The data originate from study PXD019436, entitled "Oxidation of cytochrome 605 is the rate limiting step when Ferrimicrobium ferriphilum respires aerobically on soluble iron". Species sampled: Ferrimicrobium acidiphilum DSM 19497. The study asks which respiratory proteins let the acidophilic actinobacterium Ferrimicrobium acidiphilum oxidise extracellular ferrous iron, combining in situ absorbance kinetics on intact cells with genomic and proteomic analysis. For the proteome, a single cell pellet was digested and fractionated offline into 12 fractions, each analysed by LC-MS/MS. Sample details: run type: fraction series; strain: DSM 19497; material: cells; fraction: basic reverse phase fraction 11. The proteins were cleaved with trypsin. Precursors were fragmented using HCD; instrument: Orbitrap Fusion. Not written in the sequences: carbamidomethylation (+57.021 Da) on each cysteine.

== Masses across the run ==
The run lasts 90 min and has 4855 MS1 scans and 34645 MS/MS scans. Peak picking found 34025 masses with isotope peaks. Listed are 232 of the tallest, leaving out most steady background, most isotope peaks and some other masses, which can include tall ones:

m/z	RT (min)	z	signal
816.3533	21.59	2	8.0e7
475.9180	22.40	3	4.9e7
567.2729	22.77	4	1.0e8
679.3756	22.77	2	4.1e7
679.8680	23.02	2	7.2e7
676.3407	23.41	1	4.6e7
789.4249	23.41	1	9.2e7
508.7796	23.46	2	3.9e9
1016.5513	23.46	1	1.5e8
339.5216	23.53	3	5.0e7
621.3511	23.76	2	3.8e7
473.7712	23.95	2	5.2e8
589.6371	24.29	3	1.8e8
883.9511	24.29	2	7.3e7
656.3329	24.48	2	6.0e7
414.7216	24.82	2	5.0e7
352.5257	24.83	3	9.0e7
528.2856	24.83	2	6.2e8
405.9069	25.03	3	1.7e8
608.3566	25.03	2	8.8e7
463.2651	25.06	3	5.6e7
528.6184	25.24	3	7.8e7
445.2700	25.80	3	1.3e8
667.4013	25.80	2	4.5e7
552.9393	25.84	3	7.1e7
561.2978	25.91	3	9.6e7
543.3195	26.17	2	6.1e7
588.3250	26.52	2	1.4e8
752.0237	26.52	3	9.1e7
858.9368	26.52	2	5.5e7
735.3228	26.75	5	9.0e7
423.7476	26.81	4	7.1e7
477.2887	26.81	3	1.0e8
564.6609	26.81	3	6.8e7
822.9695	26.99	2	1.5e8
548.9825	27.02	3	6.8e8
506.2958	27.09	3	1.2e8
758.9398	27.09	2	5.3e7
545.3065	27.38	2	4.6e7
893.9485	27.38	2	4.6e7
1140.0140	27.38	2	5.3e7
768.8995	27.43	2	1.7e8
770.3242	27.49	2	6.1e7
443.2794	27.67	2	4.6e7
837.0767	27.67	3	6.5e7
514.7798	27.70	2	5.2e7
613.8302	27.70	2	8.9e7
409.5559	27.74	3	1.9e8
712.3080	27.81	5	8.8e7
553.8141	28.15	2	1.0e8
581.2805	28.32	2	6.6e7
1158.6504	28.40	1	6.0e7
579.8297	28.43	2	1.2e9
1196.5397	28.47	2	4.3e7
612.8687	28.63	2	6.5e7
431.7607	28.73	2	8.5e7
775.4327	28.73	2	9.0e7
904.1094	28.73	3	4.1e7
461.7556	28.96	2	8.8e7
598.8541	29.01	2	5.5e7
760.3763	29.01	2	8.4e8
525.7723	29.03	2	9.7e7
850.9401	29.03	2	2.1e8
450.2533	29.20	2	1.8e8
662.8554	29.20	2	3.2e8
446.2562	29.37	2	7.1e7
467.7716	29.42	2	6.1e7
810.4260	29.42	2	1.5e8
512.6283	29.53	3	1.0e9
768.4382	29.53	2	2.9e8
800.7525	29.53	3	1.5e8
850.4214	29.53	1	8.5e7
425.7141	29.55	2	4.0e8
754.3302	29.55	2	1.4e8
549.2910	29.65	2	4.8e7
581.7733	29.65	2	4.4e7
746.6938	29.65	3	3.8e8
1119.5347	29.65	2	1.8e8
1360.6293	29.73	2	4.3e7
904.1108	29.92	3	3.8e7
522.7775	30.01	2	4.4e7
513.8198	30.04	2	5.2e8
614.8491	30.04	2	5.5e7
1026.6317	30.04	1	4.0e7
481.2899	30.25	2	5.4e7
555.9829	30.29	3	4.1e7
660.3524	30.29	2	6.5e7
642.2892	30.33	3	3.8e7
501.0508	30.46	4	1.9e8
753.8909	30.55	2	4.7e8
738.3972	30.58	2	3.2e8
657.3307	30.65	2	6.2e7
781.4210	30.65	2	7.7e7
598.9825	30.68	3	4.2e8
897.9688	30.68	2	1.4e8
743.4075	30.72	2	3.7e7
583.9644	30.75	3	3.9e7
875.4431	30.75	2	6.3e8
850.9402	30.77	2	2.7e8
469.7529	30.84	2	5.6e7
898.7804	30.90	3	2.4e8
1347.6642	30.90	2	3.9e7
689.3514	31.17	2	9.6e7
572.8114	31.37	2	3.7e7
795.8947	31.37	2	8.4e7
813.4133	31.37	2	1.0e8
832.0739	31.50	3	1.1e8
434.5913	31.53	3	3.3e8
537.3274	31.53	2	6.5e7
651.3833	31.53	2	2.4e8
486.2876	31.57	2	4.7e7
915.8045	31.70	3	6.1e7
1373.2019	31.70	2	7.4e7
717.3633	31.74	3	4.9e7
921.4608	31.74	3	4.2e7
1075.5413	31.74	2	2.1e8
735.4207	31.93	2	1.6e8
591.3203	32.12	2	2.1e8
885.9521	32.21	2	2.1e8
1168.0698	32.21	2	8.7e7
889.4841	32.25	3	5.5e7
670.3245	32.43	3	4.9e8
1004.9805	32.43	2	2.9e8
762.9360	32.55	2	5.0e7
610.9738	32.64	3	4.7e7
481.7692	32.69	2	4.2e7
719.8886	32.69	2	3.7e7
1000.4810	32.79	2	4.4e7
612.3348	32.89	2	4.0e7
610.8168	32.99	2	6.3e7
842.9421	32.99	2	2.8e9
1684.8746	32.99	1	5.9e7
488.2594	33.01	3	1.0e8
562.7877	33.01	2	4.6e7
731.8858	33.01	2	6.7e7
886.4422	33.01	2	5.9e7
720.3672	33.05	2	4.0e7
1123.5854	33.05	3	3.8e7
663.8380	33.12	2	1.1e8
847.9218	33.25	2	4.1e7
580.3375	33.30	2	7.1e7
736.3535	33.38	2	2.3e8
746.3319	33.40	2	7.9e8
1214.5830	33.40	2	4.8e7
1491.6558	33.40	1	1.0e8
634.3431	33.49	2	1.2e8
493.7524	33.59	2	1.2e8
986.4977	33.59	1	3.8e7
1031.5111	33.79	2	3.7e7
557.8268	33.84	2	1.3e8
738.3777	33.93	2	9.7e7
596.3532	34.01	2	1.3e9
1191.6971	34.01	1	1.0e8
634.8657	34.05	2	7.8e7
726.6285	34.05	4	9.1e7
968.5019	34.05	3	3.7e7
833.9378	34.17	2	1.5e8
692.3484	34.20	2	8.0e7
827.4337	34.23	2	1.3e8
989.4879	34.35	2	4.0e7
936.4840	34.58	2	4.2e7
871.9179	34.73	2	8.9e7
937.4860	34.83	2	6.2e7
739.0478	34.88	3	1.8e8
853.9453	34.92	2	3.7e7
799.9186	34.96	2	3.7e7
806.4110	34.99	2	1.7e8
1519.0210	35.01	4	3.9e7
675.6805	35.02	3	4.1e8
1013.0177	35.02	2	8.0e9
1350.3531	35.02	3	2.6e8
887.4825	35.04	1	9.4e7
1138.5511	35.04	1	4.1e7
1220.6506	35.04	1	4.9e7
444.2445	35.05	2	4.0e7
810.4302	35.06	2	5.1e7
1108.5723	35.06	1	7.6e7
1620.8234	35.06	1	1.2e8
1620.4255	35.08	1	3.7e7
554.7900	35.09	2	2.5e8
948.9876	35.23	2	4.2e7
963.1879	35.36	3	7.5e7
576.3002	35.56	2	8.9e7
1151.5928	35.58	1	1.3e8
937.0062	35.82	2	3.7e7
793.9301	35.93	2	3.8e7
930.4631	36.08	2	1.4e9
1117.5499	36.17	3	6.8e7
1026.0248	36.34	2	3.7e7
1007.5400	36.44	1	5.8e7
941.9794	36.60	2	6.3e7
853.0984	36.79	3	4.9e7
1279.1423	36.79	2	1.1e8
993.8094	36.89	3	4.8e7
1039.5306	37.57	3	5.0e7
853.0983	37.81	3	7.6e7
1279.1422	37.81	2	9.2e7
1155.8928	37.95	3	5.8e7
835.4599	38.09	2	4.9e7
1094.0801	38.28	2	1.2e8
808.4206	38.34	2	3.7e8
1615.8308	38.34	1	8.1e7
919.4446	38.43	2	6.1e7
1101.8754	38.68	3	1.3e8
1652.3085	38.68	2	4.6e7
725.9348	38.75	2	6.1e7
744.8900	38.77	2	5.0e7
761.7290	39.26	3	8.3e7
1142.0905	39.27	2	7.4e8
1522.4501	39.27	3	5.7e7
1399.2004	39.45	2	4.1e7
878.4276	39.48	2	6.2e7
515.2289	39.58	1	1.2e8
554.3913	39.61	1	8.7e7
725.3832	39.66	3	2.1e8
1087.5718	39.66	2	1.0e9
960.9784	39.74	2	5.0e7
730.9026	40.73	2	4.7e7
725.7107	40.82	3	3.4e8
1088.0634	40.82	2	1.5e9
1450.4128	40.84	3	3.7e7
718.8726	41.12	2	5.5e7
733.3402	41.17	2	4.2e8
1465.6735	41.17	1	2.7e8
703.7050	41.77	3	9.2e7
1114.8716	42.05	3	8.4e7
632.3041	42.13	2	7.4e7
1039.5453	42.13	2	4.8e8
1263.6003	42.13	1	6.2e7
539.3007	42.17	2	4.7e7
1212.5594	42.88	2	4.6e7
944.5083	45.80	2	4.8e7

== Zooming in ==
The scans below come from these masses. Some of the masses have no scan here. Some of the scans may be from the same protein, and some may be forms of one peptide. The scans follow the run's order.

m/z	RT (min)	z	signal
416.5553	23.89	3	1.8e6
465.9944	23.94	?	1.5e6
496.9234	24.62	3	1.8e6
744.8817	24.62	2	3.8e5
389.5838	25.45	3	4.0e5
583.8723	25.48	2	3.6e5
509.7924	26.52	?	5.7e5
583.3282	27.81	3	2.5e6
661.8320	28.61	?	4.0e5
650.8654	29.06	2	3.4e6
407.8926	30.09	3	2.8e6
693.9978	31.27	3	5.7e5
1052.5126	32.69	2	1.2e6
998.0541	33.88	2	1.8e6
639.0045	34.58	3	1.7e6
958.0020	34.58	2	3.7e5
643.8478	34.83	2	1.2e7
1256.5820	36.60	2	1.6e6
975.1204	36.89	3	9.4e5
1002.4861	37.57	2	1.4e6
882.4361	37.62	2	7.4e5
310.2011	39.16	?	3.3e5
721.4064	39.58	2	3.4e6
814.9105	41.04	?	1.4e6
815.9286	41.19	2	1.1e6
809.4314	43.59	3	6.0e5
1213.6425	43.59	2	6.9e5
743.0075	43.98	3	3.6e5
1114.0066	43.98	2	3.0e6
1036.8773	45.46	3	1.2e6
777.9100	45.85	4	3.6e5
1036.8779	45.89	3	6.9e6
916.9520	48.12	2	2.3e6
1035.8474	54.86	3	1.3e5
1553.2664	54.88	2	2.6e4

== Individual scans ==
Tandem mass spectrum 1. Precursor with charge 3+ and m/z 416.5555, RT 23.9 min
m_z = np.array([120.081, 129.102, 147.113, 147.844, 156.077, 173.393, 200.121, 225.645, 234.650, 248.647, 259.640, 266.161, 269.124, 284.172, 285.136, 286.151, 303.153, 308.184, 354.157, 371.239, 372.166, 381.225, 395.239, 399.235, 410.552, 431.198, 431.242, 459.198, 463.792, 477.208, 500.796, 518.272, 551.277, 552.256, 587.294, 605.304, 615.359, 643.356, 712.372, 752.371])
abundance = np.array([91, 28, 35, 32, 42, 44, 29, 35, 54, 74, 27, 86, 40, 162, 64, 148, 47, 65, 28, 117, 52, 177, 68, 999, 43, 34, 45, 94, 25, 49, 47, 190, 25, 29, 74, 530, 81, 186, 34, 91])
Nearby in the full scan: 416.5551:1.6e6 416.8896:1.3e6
Top hit: ERLPFSSFHK
Match probability: 0.99
From: Inner membrane metabolite transport protein YdjE (ydjE, A0A0D8FVL2)
Annotation: y1 = 147.113; y2 = 284.172; y3 = 431.242; y4 = 518.272; y4++ = 259.640; y5 = 605.304; y5++ = 303.153; y6 = 752.371; b2 = 286.151; b3 = 399.235; b3++ = 200.121; b4++ = 248.647; b5 = 643.356; b9++ = 551.277; y1-H2O = 129.102; y2-H2O = 266.161; y5-H2O = 587.294; b2-NH3 = 269.124; b3-H2O = 381.225; b6-H2O = 712.372; a3 = 371.239; a5 = 615.359; prec-H2O+++ = 410.552; FH internal = 285.136; SFH-H2O internal = 354.157; SFH internal = 372.166; SSFH internal = 459.198; F immonium = 120.081

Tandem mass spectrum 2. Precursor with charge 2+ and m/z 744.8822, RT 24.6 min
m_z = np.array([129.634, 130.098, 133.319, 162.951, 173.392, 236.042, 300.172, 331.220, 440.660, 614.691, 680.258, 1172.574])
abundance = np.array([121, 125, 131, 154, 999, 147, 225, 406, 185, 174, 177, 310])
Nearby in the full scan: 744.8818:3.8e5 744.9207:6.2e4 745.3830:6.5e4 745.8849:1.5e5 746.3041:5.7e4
Top hit: LWLAESTNQDRR
Match probability: 0.60
From: NAD-dependent malic enzyme (FEAC_09470, A0A0D8FVD9), if the peptide is right
Annotation: y2 = 331.220; b2 = 300.172; y10-NH3 = 1172.574

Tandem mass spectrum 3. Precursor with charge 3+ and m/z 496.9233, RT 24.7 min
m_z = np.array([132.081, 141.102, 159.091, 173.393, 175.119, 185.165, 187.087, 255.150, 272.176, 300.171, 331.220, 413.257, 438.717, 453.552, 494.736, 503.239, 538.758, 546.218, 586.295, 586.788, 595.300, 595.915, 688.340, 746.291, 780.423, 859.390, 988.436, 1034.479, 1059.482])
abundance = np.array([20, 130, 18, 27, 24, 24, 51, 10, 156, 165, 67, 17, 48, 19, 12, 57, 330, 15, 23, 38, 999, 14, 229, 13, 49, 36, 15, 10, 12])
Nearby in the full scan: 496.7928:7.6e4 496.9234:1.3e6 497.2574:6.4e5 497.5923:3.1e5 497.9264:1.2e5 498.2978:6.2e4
Top hit: LWLAESTNQDRR
Match probability: 0.98
From: NAD-dependent malic enzyme (FEAC_09470, A0A0D8FVD9)
Annotation: y1 = 175.119; y2 = 331.220; y7++ = 438.717; y8++ = 503.239; y9++ = 538.758; y10++ = 595.300; b2 = 300.171; b3 = 413.257; y8-NH3 = 988.436; y9-NH3 = 1059.482; y10-H2O++ = 586.295; y10-NH3++ = 586.788; a2 = 272.176; W immonium = 159.091

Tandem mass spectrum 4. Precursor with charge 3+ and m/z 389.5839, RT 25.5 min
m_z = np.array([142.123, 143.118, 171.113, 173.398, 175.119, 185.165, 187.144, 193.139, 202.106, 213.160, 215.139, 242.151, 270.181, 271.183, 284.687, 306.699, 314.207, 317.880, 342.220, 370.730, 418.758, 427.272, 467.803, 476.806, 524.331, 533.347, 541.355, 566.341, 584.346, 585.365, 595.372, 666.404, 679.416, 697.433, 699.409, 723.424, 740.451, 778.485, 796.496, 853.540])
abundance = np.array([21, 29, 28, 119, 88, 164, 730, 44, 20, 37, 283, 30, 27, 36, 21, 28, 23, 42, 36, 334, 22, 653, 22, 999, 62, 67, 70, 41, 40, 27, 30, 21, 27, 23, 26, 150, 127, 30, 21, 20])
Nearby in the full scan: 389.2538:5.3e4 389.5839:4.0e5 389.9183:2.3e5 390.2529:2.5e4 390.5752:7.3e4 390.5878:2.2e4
Top hit: TLVIGAAPLRR
Match probability: 0.99
From: DUF4232 domain-containing protein (FEAC_09000, A0A0D8FWI2)
Annotation: y1 = 175.119; y4 = 541.355; y4++ = 271.183; y5++ = 306.699; y6++ = 342.220; y7 = 740.451; y7++ = 370.730; y8 = 853.540; y8++ = 427.272; y9++ = 476.806; y10++ = 533.347; b2 = 215.139; b3 = 314.207; y4-NH3 = 524.331; y5-NH3 = 595.372; y6-NH3 = 666.404; y7-NH3 = 723.424; y8-NH3++ = 418.758; a2 = 187.144; IG-CO internal = 143.118; IG internal = 171.113; LV-CO internal = 185.165; LV internal = 213.160; IGA internal = 242.151; VIG internal = 270.181

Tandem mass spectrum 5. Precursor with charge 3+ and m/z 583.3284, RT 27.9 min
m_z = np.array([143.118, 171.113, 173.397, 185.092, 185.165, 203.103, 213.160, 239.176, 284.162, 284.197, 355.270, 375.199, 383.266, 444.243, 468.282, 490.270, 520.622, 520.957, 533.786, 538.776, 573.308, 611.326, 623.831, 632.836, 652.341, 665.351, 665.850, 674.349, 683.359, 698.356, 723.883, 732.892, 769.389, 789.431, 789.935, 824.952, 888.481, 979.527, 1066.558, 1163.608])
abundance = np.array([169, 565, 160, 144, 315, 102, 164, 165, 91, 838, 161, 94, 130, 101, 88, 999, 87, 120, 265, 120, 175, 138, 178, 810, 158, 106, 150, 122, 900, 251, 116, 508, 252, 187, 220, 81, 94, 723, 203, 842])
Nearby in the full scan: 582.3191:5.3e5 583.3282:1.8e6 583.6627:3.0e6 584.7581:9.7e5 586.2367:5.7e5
Top hit: VALVTTPSPLASHVAER
Match probability: 0.99
From: Iron-sulfur cluster carrier protein (FEAC_12760, A0A0D8FV14)
Annotation: y3 = 375.199; y5 = 611.326; y6 = 698.356; y7 = 769.389; y9 = 979.527; y9++ = 490.270; y10 = 1066.558; y10++ = 533.786; y11 = 1163.608; y12++ = 632.836; y13++ = 683.359; y14++ = 732.892; y15++ = 789.431; y16++ = 824.952; b2 = 171.113; b3 = 284.197; b4 = 383.266; y11-H2O++ = 573.308; y12-H2O++ = 623.831; y13-H2O++ = 674.349; y14-H2O++ = 723.883; a2 = 143.118; a4 = 355.270; PS internal = 185.092; LV-CO internal = 185.165; TT internal = 203.103; LV internal = 213.160; y15++ M+1 = 789.935

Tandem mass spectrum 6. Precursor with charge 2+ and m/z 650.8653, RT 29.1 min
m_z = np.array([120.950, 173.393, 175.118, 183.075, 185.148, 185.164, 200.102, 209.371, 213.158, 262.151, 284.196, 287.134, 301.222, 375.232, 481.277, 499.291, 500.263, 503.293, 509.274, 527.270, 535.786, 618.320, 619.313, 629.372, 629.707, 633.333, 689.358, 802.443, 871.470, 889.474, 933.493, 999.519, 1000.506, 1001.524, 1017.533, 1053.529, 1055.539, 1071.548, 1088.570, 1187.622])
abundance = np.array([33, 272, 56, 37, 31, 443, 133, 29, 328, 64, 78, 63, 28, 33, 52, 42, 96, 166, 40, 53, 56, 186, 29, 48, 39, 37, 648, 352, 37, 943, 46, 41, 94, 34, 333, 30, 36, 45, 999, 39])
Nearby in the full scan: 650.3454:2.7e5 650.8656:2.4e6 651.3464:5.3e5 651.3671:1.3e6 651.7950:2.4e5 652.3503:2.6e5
Top hit: LVAQSIADQISR
Match probability: 0.99
From: Small ribosomal subunit protein uS3 (rpsC, A0A0D8FWT4)
Annotation: y1 = 175.118; y2 = 262.151; y3 = 375.232; y4 = 503.293; y5 = 618.320; y6 = 689.358; y7 = 802.443; y8 = 889.474; y9 = 1017.533; y9++ = 509.274; y10 = 1088.570; y11 = 1187.622; b2 = 213.158; b3 = 284.196; b5 = 499.291; y8-H2O = 871.470; y9-H2O = 999.519; y9-NH3 = 1000.506; y9-H2O++ = 500.263; y10-NH3 = 1071.548; y10-H2O++ = 535.786; b5-H2O = 481.277; a2 = 185.164; AQ internal = 200.102; AQS internal = 287.134

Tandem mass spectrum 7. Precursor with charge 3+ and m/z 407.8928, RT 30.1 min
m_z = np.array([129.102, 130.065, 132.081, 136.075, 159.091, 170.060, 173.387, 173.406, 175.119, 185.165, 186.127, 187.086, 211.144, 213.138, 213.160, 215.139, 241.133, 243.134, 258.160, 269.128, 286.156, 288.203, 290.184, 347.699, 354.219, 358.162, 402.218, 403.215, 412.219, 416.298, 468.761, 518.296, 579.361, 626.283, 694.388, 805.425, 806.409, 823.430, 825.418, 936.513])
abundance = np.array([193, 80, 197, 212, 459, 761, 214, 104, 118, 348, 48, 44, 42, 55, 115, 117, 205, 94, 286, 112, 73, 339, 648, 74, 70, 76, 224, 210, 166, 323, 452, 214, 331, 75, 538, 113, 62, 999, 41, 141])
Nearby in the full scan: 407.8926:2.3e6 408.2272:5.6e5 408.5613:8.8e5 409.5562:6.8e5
Top hit: WVIEDYKIR
Match probability: 0.99
From: Small ribosomal subunit protein uS3 (rpsC, A0A0D8FWT4)
Annotation: y1 = 175.119; y2 = 288.203; y3 = 416.298; y4 = 579.361; y4++ = 290.184; y5 = 694.388; y5++ = 347.699; y6 = 823.430; y6++ = 412.219; y7 = 936.513; y7++ = 468.761; y8++ = 518.296; b2 = 286.156; y6-H2O = 805.425; y6-NH3 = 806.409; y6-H2O++ = 403.215; a2 = 258.160; prec-NH3+++ = 402.218; VI-CO internal = 185.165; VI internal = 213.160; IE-CO internal = 215.139; IE internal = 243.134; IED internal = 358.162; Y immonium = 136.075; W immonium = 159.091

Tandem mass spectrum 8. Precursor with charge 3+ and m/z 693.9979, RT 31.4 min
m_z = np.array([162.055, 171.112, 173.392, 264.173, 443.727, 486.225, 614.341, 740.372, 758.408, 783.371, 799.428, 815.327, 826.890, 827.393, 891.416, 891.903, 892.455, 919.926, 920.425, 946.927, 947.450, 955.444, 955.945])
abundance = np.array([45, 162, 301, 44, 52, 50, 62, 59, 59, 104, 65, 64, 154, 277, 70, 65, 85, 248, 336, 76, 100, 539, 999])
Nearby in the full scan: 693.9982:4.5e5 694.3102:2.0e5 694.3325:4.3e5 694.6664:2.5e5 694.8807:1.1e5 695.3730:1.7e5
Top hit: AVAGESSFNTTTDKYFWR
Match probability: 0.90
From: Receptor family ligand binding region (FEAC_17160, A0A0D8FU55)
Annotation: y5 = 799.428; y12++ = 783.371; y13++ = 826.890; y14++ = 891.416; y15++ = 919.926; y16++ = 955.444; b2 = 171.112; y16-NH3++ = 946.927; y13++ M+1 = 827.393; y15++ M+1 = 920.425; y16++ M+1 = 955.945

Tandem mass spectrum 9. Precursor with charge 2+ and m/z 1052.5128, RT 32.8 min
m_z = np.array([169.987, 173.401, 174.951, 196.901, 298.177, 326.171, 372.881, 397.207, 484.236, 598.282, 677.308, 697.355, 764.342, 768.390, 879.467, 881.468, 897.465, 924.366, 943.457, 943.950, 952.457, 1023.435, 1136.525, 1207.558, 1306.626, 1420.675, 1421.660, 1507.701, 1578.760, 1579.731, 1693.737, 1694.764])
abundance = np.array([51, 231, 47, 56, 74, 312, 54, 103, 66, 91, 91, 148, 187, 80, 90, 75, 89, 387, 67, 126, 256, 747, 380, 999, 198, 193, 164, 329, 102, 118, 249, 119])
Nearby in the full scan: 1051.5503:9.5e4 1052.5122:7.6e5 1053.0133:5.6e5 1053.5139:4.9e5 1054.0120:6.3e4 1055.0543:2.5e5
Top hit: SLPIDASNVAIVCSSCGPTR
Match probability: 0.99
From: Large ribosomal subunit protein uL24 (rplX, A0A0D8FWT7)
Annotation: y6 = 677.308; y7 = 764.342; y8 = 924.366; y9 = 1023.435; y10 = 1136.525; y11 = 1207.558; y12 = 1306.626; y13 = 1420.675; y14 = 1507.701; y15 = 1578.760; y18++ = 952.457; b3 = 298.177; b9 = 897.465; y18-H2O++ = 943.457; y18-NH3++ = 943.950; b9-H2O = 879.467; PID internal = 326.171; PIDA internal = 397.207; PIDASN internal = 598.282

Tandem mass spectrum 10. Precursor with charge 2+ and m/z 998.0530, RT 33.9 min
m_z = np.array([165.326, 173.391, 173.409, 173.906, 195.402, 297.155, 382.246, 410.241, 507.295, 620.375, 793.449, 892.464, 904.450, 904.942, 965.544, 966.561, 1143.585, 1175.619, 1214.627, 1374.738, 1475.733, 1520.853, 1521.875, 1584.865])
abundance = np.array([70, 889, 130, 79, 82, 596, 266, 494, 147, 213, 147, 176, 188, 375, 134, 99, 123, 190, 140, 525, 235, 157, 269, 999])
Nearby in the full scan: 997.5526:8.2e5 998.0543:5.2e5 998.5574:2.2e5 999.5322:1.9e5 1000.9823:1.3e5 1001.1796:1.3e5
Top hit: no peptide assigned

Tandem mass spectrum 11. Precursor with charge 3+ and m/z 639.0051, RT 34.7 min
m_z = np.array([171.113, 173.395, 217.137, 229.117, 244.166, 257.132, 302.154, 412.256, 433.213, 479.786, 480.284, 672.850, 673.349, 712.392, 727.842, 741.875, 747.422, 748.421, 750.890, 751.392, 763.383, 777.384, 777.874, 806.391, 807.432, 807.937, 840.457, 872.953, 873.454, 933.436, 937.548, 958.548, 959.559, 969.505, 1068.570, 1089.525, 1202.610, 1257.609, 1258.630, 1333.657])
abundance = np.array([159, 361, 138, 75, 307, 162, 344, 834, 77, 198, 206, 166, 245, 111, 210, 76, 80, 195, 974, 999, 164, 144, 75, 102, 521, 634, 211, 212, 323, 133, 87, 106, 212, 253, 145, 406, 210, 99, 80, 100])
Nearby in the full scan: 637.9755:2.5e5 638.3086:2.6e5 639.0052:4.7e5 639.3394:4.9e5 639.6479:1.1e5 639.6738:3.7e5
Top hit: GLMLGVEFVEGAGKDPAPK
Match probability: 0.99
From: alanine--glyoxylate transaminase (davT2, A0A0D8FY66)
Annotation: y2 = 244.166; y4 = 412.256; y9 = 840.457; y10 = 969.505; y11 = 1068.570; y13++ = 672.850; y15++ = 750.890; y16++ = 807.432; y17++ = 872.953; b2 = 171.113; b3 = 302.154; VE internal = 229.117; y13++ M+1 = 673.349; y15++ M+1 = 751.392; y16++ M+1 = 807.937; y17++ M+1 = 873.454

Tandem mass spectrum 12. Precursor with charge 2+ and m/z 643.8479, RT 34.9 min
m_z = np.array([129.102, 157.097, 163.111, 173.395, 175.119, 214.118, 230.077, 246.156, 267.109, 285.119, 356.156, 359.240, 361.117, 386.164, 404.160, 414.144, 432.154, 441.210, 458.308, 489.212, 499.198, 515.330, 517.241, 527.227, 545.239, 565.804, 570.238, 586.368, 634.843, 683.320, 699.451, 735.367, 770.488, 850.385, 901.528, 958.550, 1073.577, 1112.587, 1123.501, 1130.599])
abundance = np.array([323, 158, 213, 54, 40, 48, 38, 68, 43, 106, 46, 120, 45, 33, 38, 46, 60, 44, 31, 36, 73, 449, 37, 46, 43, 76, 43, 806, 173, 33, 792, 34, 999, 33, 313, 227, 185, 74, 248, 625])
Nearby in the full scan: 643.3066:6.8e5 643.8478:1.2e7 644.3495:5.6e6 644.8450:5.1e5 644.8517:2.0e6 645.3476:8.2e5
Top hit: GVGN[+0.9840]GMALAGVIAR
Match probability: 0.99
From: alanine--glyoxylate transaminase (davT2, A0A0D8FY66)
Annotation: y1 = 175.119; y2 = 246.156; y3 = 359.240; y4 = 458.308; y5 = 515.330; y6 = 586.368; y7 = 699.451; y8 = 770.488; y9 = 901.528; y10 = 958.550; y11 = 1073.577; y12 = 1130.599; y12++ = 565.804; b2 = 157.097; b3 = 214.118; b5 = 386.164; b13 = 1112.587; b6-H2O = 499.198; b7-H2O = 570.238; b8-H2O = 683.320; a2 = 129.102; prec-H2O++ = 634.843; GN[+0.9840]G internal = 230.077; GN[+0.9840]GM internal = 361.117

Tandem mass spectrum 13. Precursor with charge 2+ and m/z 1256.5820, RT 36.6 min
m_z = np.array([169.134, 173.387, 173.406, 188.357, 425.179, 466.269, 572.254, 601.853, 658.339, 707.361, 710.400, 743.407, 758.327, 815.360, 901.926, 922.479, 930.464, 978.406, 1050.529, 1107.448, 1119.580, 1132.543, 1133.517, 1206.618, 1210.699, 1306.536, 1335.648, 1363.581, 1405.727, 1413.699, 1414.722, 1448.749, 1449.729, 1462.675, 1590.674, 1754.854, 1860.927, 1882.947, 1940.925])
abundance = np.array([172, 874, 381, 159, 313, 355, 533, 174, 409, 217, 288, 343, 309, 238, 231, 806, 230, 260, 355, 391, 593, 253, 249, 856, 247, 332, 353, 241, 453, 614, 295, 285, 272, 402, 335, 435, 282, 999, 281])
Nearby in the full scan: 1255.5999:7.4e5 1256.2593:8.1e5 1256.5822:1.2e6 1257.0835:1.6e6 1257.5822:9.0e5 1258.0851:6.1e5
Top hit: TGEHFWGYEAQGVQPDMITFAK
Match probability: 0.99
From: alanine--glyoxylate transaminase (davT2, A0A0D8FY66)
Annotation: y4 = 466.269; y6 = 710.400; y8 = 922.479; y9 = 1050.529; y11 = 1206.618; y13 = 1405.727; y16 = 1754.854; y17 = 1940.925; b4 = 425.179; b5 = 572.254; b6 = 758.327; b7 = 815.360; b8 = 978.406; b9 = 1107.448; b11 = 1306.536; b12 = 1363.581; b14 = 1590.674

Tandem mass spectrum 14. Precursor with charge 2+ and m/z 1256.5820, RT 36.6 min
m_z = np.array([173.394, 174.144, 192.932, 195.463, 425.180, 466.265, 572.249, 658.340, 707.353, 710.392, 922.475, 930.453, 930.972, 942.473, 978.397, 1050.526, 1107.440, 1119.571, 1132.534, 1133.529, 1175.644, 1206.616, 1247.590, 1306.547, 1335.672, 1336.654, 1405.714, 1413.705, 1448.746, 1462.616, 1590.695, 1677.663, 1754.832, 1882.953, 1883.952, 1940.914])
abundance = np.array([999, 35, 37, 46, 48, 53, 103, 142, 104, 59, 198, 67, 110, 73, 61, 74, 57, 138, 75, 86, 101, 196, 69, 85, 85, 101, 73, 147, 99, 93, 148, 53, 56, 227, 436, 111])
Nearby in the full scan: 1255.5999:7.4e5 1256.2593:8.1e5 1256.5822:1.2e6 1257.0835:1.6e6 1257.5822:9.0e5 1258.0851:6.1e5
The same precursor as scan 13 and at about the same time. The peaks in common include that scan's y4, y6, y8, y9, y11, y13, y16 and y17.
Top hit: TGEHFWGYEAQGVQPDMITFAK
Match probability: 0.90
From: alanine--glyoxylate transaminase (davT2, A0A0D8FY66)
Annotation: y4 = 466.265; y6 = 710.392; y8 = 922.475; y9 = 1050.526; y11 = 1206.616; y13 = 1405.714; y16 = 1754.832; y17 = 1940.914; b4 = 425.180; b5 = 572.249; b8 = 978.397; b9 = 1107.440; b11 = 1306.547; b13 = 1462.616; b14 = 1590.695; prec-H2O++ = 1247.590

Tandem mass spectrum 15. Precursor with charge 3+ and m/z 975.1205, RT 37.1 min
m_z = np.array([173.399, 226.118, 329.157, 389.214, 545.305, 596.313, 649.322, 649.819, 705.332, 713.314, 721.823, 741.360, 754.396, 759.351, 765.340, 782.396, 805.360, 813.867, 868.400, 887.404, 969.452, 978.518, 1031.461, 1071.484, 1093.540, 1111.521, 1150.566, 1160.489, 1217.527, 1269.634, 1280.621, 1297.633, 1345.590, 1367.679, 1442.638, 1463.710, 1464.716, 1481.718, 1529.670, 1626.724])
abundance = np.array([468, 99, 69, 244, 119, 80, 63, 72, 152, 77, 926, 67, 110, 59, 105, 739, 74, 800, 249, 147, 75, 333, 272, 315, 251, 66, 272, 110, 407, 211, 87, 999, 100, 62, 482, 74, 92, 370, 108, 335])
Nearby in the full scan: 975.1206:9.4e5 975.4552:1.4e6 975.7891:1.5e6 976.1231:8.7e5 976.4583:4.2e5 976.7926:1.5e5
Top hit: DGRPLGWPVN[+0.9840]GFPSPQGEYYCGVGGQK
Match probability: 0.99
From: Glutamine synthetase (glnII, A0A0D8FUH5)
Annotation: y4 = 389.214; y6 = 545.305; y7 = 705.332; y8 = 868.400; y9 = 1031.461; y11 = 1217.527; y12 = 1345.590; y13 = 1442.638; y13++ = 721.823; y14 = 1529.670; y14++ = 765.340; y15 = 1626.724; y15++ = 813.867; y16++ = 887.404; y20++ = 1071.484; b3 = 329.157; b6 = 596.313; b7 = 782.396; b9 = 978.518; b10 = 1093.540; b11 = 1150.566; b12 = 1297.633; b12++ = 649.322; b14 = 1481.718; b14++ = 741.360; y13-NH3++ = 713.314; y15-NH3++ = 805.360; b14-H2O = 1463.710; a7 = 754.396; a12 = 1269.634; prec-NH3+++ = 969.452; PQ internal = 226.118; b12++ M+1 = 649.819; b14-H2O M+1 = 1464.716

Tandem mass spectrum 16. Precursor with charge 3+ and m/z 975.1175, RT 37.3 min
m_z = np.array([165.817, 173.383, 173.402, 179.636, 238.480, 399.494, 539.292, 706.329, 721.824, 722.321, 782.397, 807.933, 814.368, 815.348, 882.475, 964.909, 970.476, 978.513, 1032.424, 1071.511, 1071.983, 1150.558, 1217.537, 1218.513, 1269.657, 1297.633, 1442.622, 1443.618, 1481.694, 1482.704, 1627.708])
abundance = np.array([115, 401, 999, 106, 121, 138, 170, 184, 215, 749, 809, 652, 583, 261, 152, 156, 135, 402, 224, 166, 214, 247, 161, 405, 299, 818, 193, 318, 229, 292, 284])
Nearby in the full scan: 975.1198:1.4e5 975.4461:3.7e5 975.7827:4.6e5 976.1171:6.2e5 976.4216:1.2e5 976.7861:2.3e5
Top hit: DGRPLGWPVNGFPSPQGEYYCGVGGQ[+0.9840]K
Match probability: 0.50
Competing matches: DGRPLGWPVN[+0.9840]GFPSPQGEYYCGVGGQK - 0.35
Too few site-determining ions to place the modification firmly.
From: Glutamine synthetase (glnII, A0A0D8FUH5)
Annotation under the best match: y7 = 706.329; y11 = 1218.513; y13 = 1443.618; y13++ = 722.321; y15 = 1627.708; y15++ = 814.368; b5 = 539.292; b7 = 782.397; b9 = 978.513; y18-NH3++ = 964.909

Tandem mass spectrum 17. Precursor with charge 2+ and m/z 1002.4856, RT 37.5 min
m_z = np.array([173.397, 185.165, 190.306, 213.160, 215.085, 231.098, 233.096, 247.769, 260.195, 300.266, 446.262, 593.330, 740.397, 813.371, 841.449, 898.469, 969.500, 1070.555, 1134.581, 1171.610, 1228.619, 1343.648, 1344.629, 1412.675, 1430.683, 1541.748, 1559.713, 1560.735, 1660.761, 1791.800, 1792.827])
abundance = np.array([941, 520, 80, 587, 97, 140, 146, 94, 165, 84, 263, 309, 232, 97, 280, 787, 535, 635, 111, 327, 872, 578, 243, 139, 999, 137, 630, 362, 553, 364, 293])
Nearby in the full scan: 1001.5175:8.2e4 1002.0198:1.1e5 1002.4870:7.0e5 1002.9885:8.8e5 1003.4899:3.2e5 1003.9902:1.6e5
Top hit: VIMTESDGTTAGTFFGELK
Match probability: 0.99
From: Receptor family ligand binding region (FEAC_17160, A0A0D8FU55)
Annotation: y2 = 260.195; y4 = 446.262; y5 = 593.330; y6 = 740.397; y7 = 841.449; y8 = 898.469; y9 = 969.500; y10 = 1070.555; y11 = 1171.610; y12 = 1228.619; y13 = 1343.648; y14 = 1430.683; y15 = 1559.713; y16 = 1660.761; y17 = 1791.800; b2 = 213.160; y14-H2O = 1412.675; a2 = 185.165; MT-H2O internal = 215.085; TE internal = 231.098; MT internal = 233.096

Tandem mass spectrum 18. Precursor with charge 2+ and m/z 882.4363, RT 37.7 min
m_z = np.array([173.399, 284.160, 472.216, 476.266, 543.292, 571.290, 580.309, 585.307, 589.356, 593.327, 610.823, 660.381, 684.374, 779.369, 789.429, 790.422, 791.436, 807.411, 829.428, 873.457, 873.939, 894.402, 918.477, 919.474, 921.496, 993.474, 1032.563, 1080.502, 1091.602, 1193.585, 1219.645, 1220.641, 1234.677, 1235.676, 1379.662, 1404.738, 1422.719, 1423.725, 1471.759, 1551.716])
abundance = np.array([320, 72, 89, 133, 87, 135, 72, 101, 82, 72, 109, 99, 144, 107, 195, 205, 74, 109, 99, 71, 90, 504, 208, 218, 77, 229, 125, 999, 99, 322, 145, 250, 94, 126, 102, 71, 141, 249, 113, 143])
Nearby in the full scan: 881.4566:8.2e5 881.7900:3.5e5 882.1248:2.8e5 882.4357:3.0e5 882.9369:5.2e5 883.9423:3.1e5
Top hit: VLGDWISVN[+0.9840]GEVMTSR
Match probability: 0.90
From: Lysine--tRNA ligase (lysS, A0A0D8FV51)
Annotation: y7 = 779.369; y8 = 894.402; y9 = 993.474; y10 = 1080.502; y11 = 1193.585; y12 = 1379.662; y14 = 1551.716; b5 = 571.290; b6 = 684.374; a5 = 543.292

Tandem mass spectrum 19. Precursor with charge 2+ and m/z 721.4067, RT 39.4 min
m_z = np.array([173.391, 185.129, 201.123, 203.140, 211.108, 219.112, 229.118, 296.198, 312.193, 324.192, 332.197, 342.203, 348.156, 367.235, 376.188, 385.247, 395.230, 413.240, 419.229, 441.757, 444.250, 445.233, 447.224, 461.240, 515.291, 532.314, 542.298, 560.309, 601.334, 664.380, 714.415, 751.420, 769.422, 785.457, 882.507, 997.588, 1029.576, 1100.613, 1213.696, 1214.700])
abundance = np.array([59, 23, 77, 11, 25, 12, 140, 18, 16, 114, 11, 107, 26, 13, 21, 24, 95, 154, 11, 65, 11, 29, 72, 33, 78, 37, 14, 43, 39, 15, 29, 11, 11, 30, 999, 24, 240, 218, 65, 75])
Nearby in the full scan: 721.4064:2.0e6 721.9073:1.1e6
Top hit: EVIAFPALRPESL
Match probability: 0.99
From: Lysine--tRNA ligase (lysS, A0A0D8FV51)
Annotation: y4 = 445.233; y5 = 601.334; y6 = 714.415; y7 = 785.457; y8 = 882.507; y8++ = 441.757; y9 = 1029.576; y9++ = 515.291; y10 = 1100.613; y11 = 1213.696; b2 = 229.118; b3 = 342.203; b4 = 413.240; b5 = 560.309; b9 = 997.588; b2-H2O = 211.108; b3-H2O = 324.192; b4-H2O = 395.230; b5-H2O = 542.298; a2 = 201.123; a4 = 385.247; a5 = 532.314; IA internal = 185.129; AF internal = 219.112; IAF internal = 332.197; PALRPE internal = 664.380; y11 M+1 = 1214.700

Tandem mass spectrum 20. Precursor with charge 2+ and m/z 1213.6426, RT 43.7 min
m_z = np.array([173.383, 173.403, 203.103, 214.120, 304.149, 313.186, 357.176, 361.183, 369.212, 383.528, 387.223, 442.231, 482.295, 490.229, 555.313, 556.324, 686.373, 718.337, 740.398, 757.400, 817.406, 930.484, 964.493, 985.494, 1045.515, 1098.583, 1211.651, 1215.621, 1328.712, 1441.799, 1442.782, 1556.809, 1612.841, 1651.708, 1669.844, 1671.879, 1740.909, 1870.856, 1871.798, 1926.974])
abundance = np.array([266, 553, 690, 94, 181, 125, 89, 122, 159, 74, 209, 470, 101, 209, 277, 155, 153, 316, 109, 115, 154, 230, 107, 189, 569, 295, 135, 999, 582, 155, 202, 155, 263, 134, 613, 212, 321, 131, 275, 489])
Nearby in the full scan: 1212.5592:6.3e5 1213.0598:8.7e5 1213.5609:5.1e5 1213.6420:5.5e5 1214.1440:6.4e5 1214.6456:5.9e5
Top hit: LTTAIGEAGGNILGIDLVEVEGER
Match probability: 0.99
From: NAD-dependent malic enzyme (FEAC_09470, A0A0D8FVD9)
Annotation: y3 = 361.183; y4 = 490.229; y6 = 718.337; y7 = 817.406; y8 = 930.484; y9 = 1045.515; y11 = 1215.621; y12 = 1328.712; y13 = 1441.799; y15 = 1612.841; y17 = 1740.909; y19 = 1926.974; b4 = 387.223; b7 = 686.373; b8 = 757.400; b11 = 985.494; b12 = 1098.583; b13 = 1211.651; b4-H2O = 369.212; b5-H2O = 482.295; TT internal = 203.103

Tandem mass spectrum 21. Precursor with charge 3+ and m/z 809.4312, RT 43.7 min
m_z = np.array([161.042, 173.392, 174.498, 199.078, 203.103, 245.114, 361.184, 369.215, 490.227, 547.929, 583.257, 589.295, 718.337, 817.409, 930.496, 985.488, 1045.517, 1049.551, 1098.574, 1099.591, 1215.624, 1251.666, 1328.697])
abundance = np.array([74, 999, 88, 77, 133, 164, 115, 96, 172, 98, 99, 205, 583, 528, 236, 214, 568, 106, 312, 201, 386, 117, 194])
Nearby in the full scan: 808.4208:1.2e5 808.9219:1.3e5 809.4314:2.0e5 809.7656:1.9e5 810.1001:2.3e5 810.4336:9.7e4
Same neutral mass as scan 20, at another charge and at about the same time. Shared peaks include that scan's y3, y4, y6, y7, y8, y9, y11 and y12.
Top hit: LTTAIGEAGGNILGIDLVEVEGER
Match probability: 0.90
From: NAD-dependent malic enzyme (FEAC_09470, A0A0D8FVD9)
Annotation: y3 = 361.184; y4 = 490.227; y5 = 589.295; y6 = 718.337; y7 = 817.409; y8 = 930.496; y9 = 1045.517; y11 = 1215.624; y12 = 1328.697; b11 = 985.488; b12 = 1098.574; b4-H2O = 369.215; b14-NH3 = 1251.666; TT internal = 203.103

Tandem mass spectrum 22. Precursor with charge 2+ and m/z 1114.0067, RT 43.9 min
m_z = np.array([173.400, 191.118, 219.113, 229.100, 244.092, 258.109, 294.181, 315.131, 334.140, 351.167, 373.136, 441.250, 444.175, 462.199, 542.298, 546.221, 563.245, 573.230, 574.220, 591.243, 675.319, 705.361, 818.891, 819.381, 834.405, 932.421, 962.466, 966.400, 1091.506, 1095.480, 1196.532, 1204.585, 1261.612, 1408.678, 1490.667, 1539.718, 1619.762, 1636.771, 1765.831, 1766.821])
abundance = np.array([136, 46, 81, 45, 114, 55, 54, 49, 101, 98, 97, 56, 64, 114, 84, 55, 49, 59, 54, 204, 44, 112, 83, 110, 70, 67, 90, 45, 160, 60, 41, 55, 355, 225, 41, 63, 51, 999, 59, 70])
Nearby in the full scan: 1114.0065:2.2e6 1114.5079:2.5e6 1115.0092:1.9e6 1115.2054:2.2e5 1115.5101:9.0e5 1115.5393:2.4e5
Top hit: FADQEPMFGIEQEYTFFK
Match probability: 0.99
From: Glutamine synthetase (glnII, A0A0D8FUH5)
Annotation: y2 = 294.181; y3 = 441.250; y4 = 542.298; y5 = 705.361; y6 = 834.405; y7 = 962.466; y8 = 1091.506; y9 = 1204.585; y10 = 1261.612; y11 = 1408.678; y12 = 1539.718; y13 = 1636.771; y13++ = 818.891; b2 = 219.113; b3 = 334.140; b4 = 462.199; b5 = 591.243; b8 = 966.400; b5-H2O = 573.230; b5-NH3 = 574.220; a2 = 191.118; a5 = 563.245; PM internal = 229.100; DQ internal = 244.092; QE internal = 258.109; ADQ internal = 315.131; DQE internal = 373.136; ADQE internal = 444.175; PMFGIE internal = 675.319

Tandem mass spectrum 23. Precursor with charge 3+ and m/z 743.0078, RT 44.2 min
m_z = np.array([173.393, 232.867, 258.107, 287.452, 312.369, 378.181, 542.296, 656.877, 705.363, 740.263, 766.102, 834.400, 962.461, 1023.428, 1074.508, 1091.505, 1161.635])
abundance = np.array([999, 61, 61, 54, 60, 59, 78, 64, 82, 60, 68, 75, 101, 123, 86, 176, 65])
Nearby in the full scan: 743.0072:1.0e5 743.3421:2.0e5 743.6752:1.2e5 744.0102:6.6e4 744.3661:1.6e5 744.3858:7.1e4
Same neutral mass as scan 22, at another charge and at about the same time. Recurring here: that scan's y4, y5, y6, y7 and y8.
Top hit: FADQEPMFGIEQEYTFFK
Match probability: 0.90
From: Glutamine synthetase (glnII, A0A0D8FUH5)
Annotation: y4 = 542.296; y5 = 705.363; y6 = 834.400; y7 = 962.461; y8 = 1091.505; b9 = 1023.428

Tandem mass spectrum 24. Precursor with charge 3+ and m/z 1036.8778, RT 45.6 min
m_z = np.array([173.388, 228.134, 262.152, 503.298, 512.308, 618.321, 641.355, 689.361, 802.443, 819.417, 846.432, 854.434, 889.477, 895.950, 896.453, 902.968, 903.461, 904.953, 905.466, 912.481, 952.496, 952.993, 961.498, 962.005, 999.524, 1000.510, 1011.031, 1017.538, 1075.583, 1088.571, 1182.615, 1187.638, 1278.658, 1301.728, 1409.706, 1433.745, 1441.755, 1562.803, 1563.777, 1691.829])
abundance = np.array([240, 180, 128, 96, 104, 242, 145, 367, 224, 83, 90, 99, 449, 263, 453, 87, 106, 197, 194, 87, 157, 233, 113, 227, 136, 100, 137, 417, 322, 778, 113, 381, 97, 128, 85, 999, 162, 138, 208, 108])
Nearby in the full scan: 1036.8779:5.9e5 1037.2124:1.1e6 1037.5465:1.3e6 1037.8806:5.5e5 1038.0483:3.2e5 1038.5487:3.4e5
Compared with scan 6, this peptide measures about 1807.90 Da heavier. The peaks in common include scan 6's y4, y5, y6, y7, y8, y9, y10 and y11.
Top hit: VQLN[+0.9840]VEEVRNPELDATLVAQSIADQISR
Match probability: 0.55
Competing matches: VQLNVEEVRN[+0.9840]PELDATLVAQSIADQISR - 0.35
Too few site-determining ions to place the modification firmly.
From: Small ribosomal subunit protein uS3 (rpsC, A0A0D8FWT4)
Annotation under the best match: y2 = 262.152; y4 = 503.298; y5 = 618.321; y6 = 689.361; y7 = 802.443; y8 = 889.477; y9 = 1017.538; y10 = 1088.571; y11 = 1187.638; b2 = 228.134; b8 = 912.481; b10 = 1182.615; b15++ = 854.434; b16++ = 904.953; b17++ = 961.498; b18++ = 1011.031; y9-H2O = 999.524; y9-NH3 = 1000.510; b16-H2O++ = 895.950; b16-NH3++ = 896.453; b17-H2O++ = 952.496; b17-NH3++ = 952.993; b17++ M+1 = 962.005

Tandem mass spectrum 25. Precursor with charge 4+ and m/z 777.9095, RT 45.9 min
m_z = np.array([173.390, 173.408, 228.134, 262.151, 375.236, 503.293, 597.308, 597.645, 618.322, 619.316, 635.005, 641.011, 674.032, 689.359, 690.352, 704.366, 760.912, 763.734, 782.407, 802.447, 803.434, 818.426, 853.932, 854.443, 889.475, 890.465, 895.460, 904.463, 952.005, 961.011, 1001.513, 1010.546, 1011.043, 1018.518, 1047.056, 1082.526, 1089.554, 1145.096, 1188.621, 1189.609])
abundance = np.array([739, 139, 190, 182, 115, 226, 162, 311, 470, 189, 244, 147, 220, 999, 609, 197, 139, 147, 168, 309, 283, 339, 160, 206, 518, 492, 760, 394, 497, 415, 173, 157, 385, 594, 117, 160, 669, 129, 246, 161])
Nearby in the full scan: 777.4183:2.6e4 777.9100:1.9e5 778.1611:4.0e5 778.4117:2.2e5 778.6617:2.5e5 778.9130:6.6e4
Against scan 6, this peptide measures about 1807.89 Da heavier. The peaks in common include that scan's y2, y3, y4, y5, y6, y7 and y8.
Top hit: VQLNVEEVRNPELDATLVAQ[+0.9840]SIADQISR
Match probability: 0.98
From: Small ribosomal subunit protein uS3 (rpsC, A0A0D8FWT4)
Annotation: y2 = 262.151; y3 = 375.236; y4 = 503.293; y5 = 618.322; y6 = 689.359; y7 = 802.447; y8 = 889.475; y9 = 1018.518; y10 = 1089.554; y11 = 1188.621; b2 = 228.134; b12++ = 704.366; b13++ = 760.912; b14++ = 818.426; b15++ = 853.932; b16++ = 904.463; b17++ = 961.011; b18++ = 1010.546; b16-H2O++ = 895.460; b17-H2O++ = 952.005; b21-H2O++ = 1145.096

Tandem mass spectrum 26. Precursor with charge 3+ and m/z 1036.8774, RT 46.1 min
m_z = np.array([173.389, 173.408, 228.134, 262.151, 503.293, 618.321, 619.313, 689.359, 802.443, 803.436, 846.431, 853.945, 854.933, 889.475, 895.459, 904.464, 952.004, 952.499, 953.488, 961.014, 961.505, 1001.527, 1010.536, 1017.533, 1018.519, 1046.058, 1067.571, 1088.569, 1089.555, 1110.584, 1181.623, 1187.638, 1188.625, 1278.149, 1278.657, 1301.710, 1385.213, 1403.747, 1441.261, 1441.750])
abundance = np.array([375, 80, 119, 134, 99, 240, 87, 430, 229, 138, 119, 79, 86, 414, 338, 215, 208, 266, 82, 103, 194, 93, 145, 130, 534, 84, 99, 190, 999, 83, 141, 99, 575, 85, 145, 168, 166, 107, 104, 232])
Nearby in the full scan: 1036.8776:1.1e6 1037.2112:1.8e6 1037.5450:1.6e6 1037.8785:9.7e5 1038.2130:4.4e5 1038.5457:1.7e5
The same neutral mass as scan 25, at another charge and at about the same time. Recurring here: scan 25's y4, y5, y6, y7, y8, y9, y10 and y11.
Top hit: VQLNVEEVRNPELDATLVAQ[+0.9840]SIADQISR
Match probability: 0.98
From: Small ribosomal subunit protein uS3 (rpsC, A0A0D8FWT4)
Annotation: y2 = 262.151; y4 = 503.293; y5 = 618.321; y6 = 689.359; y7 = 802.443; y8 = 889.475; y9 = 1018.519; y10 = 1089.555; y11 = 1188.625; y12 = 1301.710; y23++ = 1278.149; y26++ = 1441.261; b2 = 228.134; b9 = 1067.571; b10 = 1181.623; b15++ = 853.945; b16++ = 904.464; b17++ = 961.014; b18++ = 1010.536; b19++ = 1046.058; b20++ = 1110.584; b16-H2O++ = 895.459; b17-H2O++ = 952.004; b17-NH3++ = 952.499; b18-H2O++ = 1001.527; y23++ M+1 = 1278.657

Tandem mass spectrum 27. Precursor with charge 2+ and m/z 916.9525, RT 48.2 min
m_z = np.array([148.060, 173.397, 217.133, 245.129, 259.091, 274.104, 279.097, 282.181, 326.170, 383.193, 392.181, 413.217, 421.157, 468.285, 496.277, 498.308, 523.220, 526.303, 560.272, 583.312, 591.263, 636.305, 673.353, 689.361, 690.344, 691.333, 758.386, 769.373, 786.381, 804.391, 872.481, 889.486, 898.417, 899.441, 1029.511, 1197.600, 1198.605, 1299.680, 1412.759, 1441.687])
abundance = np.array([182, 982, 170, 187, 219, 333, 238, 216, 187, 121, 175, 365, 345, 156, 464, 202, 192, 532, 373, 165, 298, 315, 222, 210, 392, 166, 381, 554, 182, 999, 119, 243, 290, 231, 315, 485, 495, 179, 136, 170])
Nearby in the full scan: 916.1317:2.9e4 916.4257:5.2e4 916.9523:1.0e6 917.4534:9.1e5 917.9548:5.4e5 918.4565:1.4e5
Top hit: unassigned

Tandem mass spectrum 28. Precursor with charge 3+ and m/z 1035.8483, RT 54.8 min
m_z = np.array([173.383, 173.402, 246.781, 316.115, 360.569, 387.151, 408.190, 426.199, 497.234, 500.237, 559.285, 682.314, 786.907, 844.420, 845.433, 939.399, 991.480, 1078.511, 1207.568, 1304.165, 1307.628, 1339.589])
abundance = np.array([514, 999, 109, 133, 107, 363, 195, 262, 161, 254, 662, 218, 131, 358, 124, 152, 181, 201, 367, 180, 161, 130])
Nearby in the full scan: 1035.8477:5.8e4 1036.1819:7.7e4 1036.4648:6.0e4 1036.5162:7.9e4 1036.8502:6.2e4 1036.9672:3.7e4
Top hit: ADEAIPYEVVGVEAVGSLVESFGDLPADTR
Match probability: 0.90
From: Lysine--tRNA ligase (lysS, A0A0D8FV51)
Annotation: y5 = 559.285; y8 = 844.420; y9 = 991.480; y10 = 1078.511; y11 = 1207.568; b3 = 316.115; b4 = 387.151; b5 = 500.237

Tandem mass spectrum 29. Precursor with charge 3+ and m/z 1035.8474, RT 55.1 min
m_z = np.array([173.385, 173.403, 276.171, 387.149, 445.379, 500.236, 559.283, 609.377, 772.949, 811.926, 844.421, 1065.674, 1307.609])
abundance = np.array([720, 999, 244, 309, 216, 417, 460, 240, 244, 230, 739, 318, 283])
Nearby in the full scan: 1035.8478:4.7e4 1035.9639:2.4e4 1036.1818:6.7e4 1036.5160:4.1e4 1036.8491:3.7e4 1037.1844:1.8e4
The same precursor as scan 28 and at about the same time. The peaks in common include scan 28's b4, b5, y5 and y8.
Top hit: ADEAIPYEVVGVEAVGSLVESFGDLPADTR
Match probability: 0.60
From: Lysine--tRNA ligase (lysS, A0A0D8FV51), if the peptide is right
Annotation: y2 = 276.171; y5 = 559.283; y8 = 844.421; b4 = 387.149; b5 = 500.236

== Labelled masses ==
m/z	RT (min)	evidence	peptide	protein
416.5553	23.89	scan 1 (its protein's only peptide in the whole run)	ERLPFSSFHK	ydjE (rests on one peptide)
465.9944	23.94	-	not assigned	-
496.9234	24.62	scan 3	LWLAESTNQDRR	NAD-dependent malic enzyme (A0A0D8FVD9)
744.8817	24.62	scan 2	LWLAESTNQDRR (uncertain)	NAD-dependent malic enzyme (A0A0D8FVD9), if the peptide is right
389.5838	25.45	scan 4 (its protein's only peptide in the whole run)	TLVIGAAPLRR	DUF4232 domain-containing protein (A0A0D8FWI2) (rests on one peptide)
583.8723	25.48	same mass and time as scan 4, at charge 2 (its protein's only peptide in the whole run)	TLVIGAAPLRR	DUF4232 domain-containing protein (A0A0D8FWI2) (rests on one peptide)
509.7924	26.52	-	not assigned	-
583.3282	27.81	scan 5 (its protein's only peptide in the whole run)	VALVTTPSPLASHVAER	Iron-sulfur cluster carrier protein (A0A0D8FV14) (rests on one peptide)
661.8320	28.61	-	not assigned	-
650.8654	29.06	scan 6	LVAQSIADQISR	rpsC
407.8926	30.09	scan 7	WVIEDYKIR	rpsC
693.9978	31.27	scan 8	AVAGESSFNTTTDKYFWR	Receptor family ligand binding region (A0A0D8FU55)
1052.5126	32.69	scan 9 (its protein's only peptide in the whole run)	SLPIDASNVAIVCSSCGPTR	rplX (rests on one peptide)
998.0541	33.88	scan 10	not assigned	-
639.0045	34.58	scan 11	GLMLGVEFVEGAGKDPAPK	davT2
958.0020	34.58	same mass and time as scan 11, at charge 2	GLMLGVEFVEGAGKDPAPK	davT2
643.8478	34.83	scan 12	GVGN[+0.9840]GMALAGVIAR	davT2
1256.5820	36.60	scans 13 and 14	TGEHFWGYEAQGVQPDMITFAK	davT2
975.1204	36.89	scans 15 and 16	DGRPLGWPVN[+0.9840]GFPSPQGEYYCGVGGQK	glnII
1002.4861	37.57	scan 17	VIMTESDGTTAGTFFGELK	Receptor family ligand binding region (A0A0D8FU55)
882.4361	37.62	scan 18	VLGDWISVN[+0.9840]GEVMTSR	lysS
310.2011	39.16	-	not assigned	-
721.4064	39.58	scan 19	EVIAFPALRPESL	lysS
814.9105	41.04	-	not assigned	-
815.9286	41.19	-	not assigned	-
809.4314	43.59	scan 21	LTTAIGEAGGNILGIDLVEVEGER	NAD-dependent malic enzyme (A0A0D8FVD9)
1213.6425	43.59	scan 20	LTTAIGEAGGNILGIDLVEVEGER	NAD-dependent malic enzyme (A0A0D8FVD9)
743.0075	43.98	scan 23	FADQEPMFGIEQEYTFFK	glnII
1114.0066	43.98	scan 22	FADQEPMFGIEQEYTFFK	glnII
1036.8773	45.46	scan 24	VQLN[+0.9840]VEEVRNPELDATLVAQSIADQISR (site uncertain)	rpsC
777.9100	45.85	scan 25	VQLNVEEVRNPELDATLVAQ[+0.9840]SIADQISR	rpsC
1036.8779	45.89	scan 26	VQLNVEEVRNPELDATLVAQ[+0.9840]SIADQISR	rpsC
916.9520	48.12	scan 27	not assigned	-
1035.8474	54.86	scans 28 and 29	ADEAIPYEVVGVEAVGSLVESFGDLPADTR	lysS
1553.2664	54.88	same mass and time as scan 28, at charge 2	ADEAIPYEVVGVEAVGSLVESFGDLPADTR	lysS

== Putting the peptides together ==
- Scans 3, 20 and 21: 2 peptides of NAD-dependent malic enzyme (FEAC_09470, A0A0D8FVD9). These scans cover residues 26-49 and 309-320 of its 468 residues. Scan 2 may belong here too.
- Scans 6, 7, 24, 25 and 26: 3 peptides of Small ribosomal subunit protein uS3 (rpsC, A0A0D8FWT4). These scans cover residues 31-39 and 99-126 of its 294 residues.
- Scans 8 and 17: 2 peptides of Receptor family ligand binding region (FEAC_17160, A0A0D8FU55). These scans cover residues 137-154 and 233-251 of its 438 residues.
- Scans 11, 12, 13 and 14: 3 peptides of alanine--glyoxylate transaminase (davT2, A0A0D8FY66). These scans cover residues 251-286 and 355-373 of its 428 residues.
- Scans 15, 16, 22 and 23: 2 peptides of Glutamine synthetase (glnII, A0A0D8FUH5). These scans cover residues 99-143 of its 347 residues.
- Scans 18, 19 and 28: 3 peptides of Lysine--tRNA ligase (lysS, A0A0D8FV51). These scans cover residues 9-38, 90-105 and 468-480 of its 480 residues. Scan 29 may belong here too.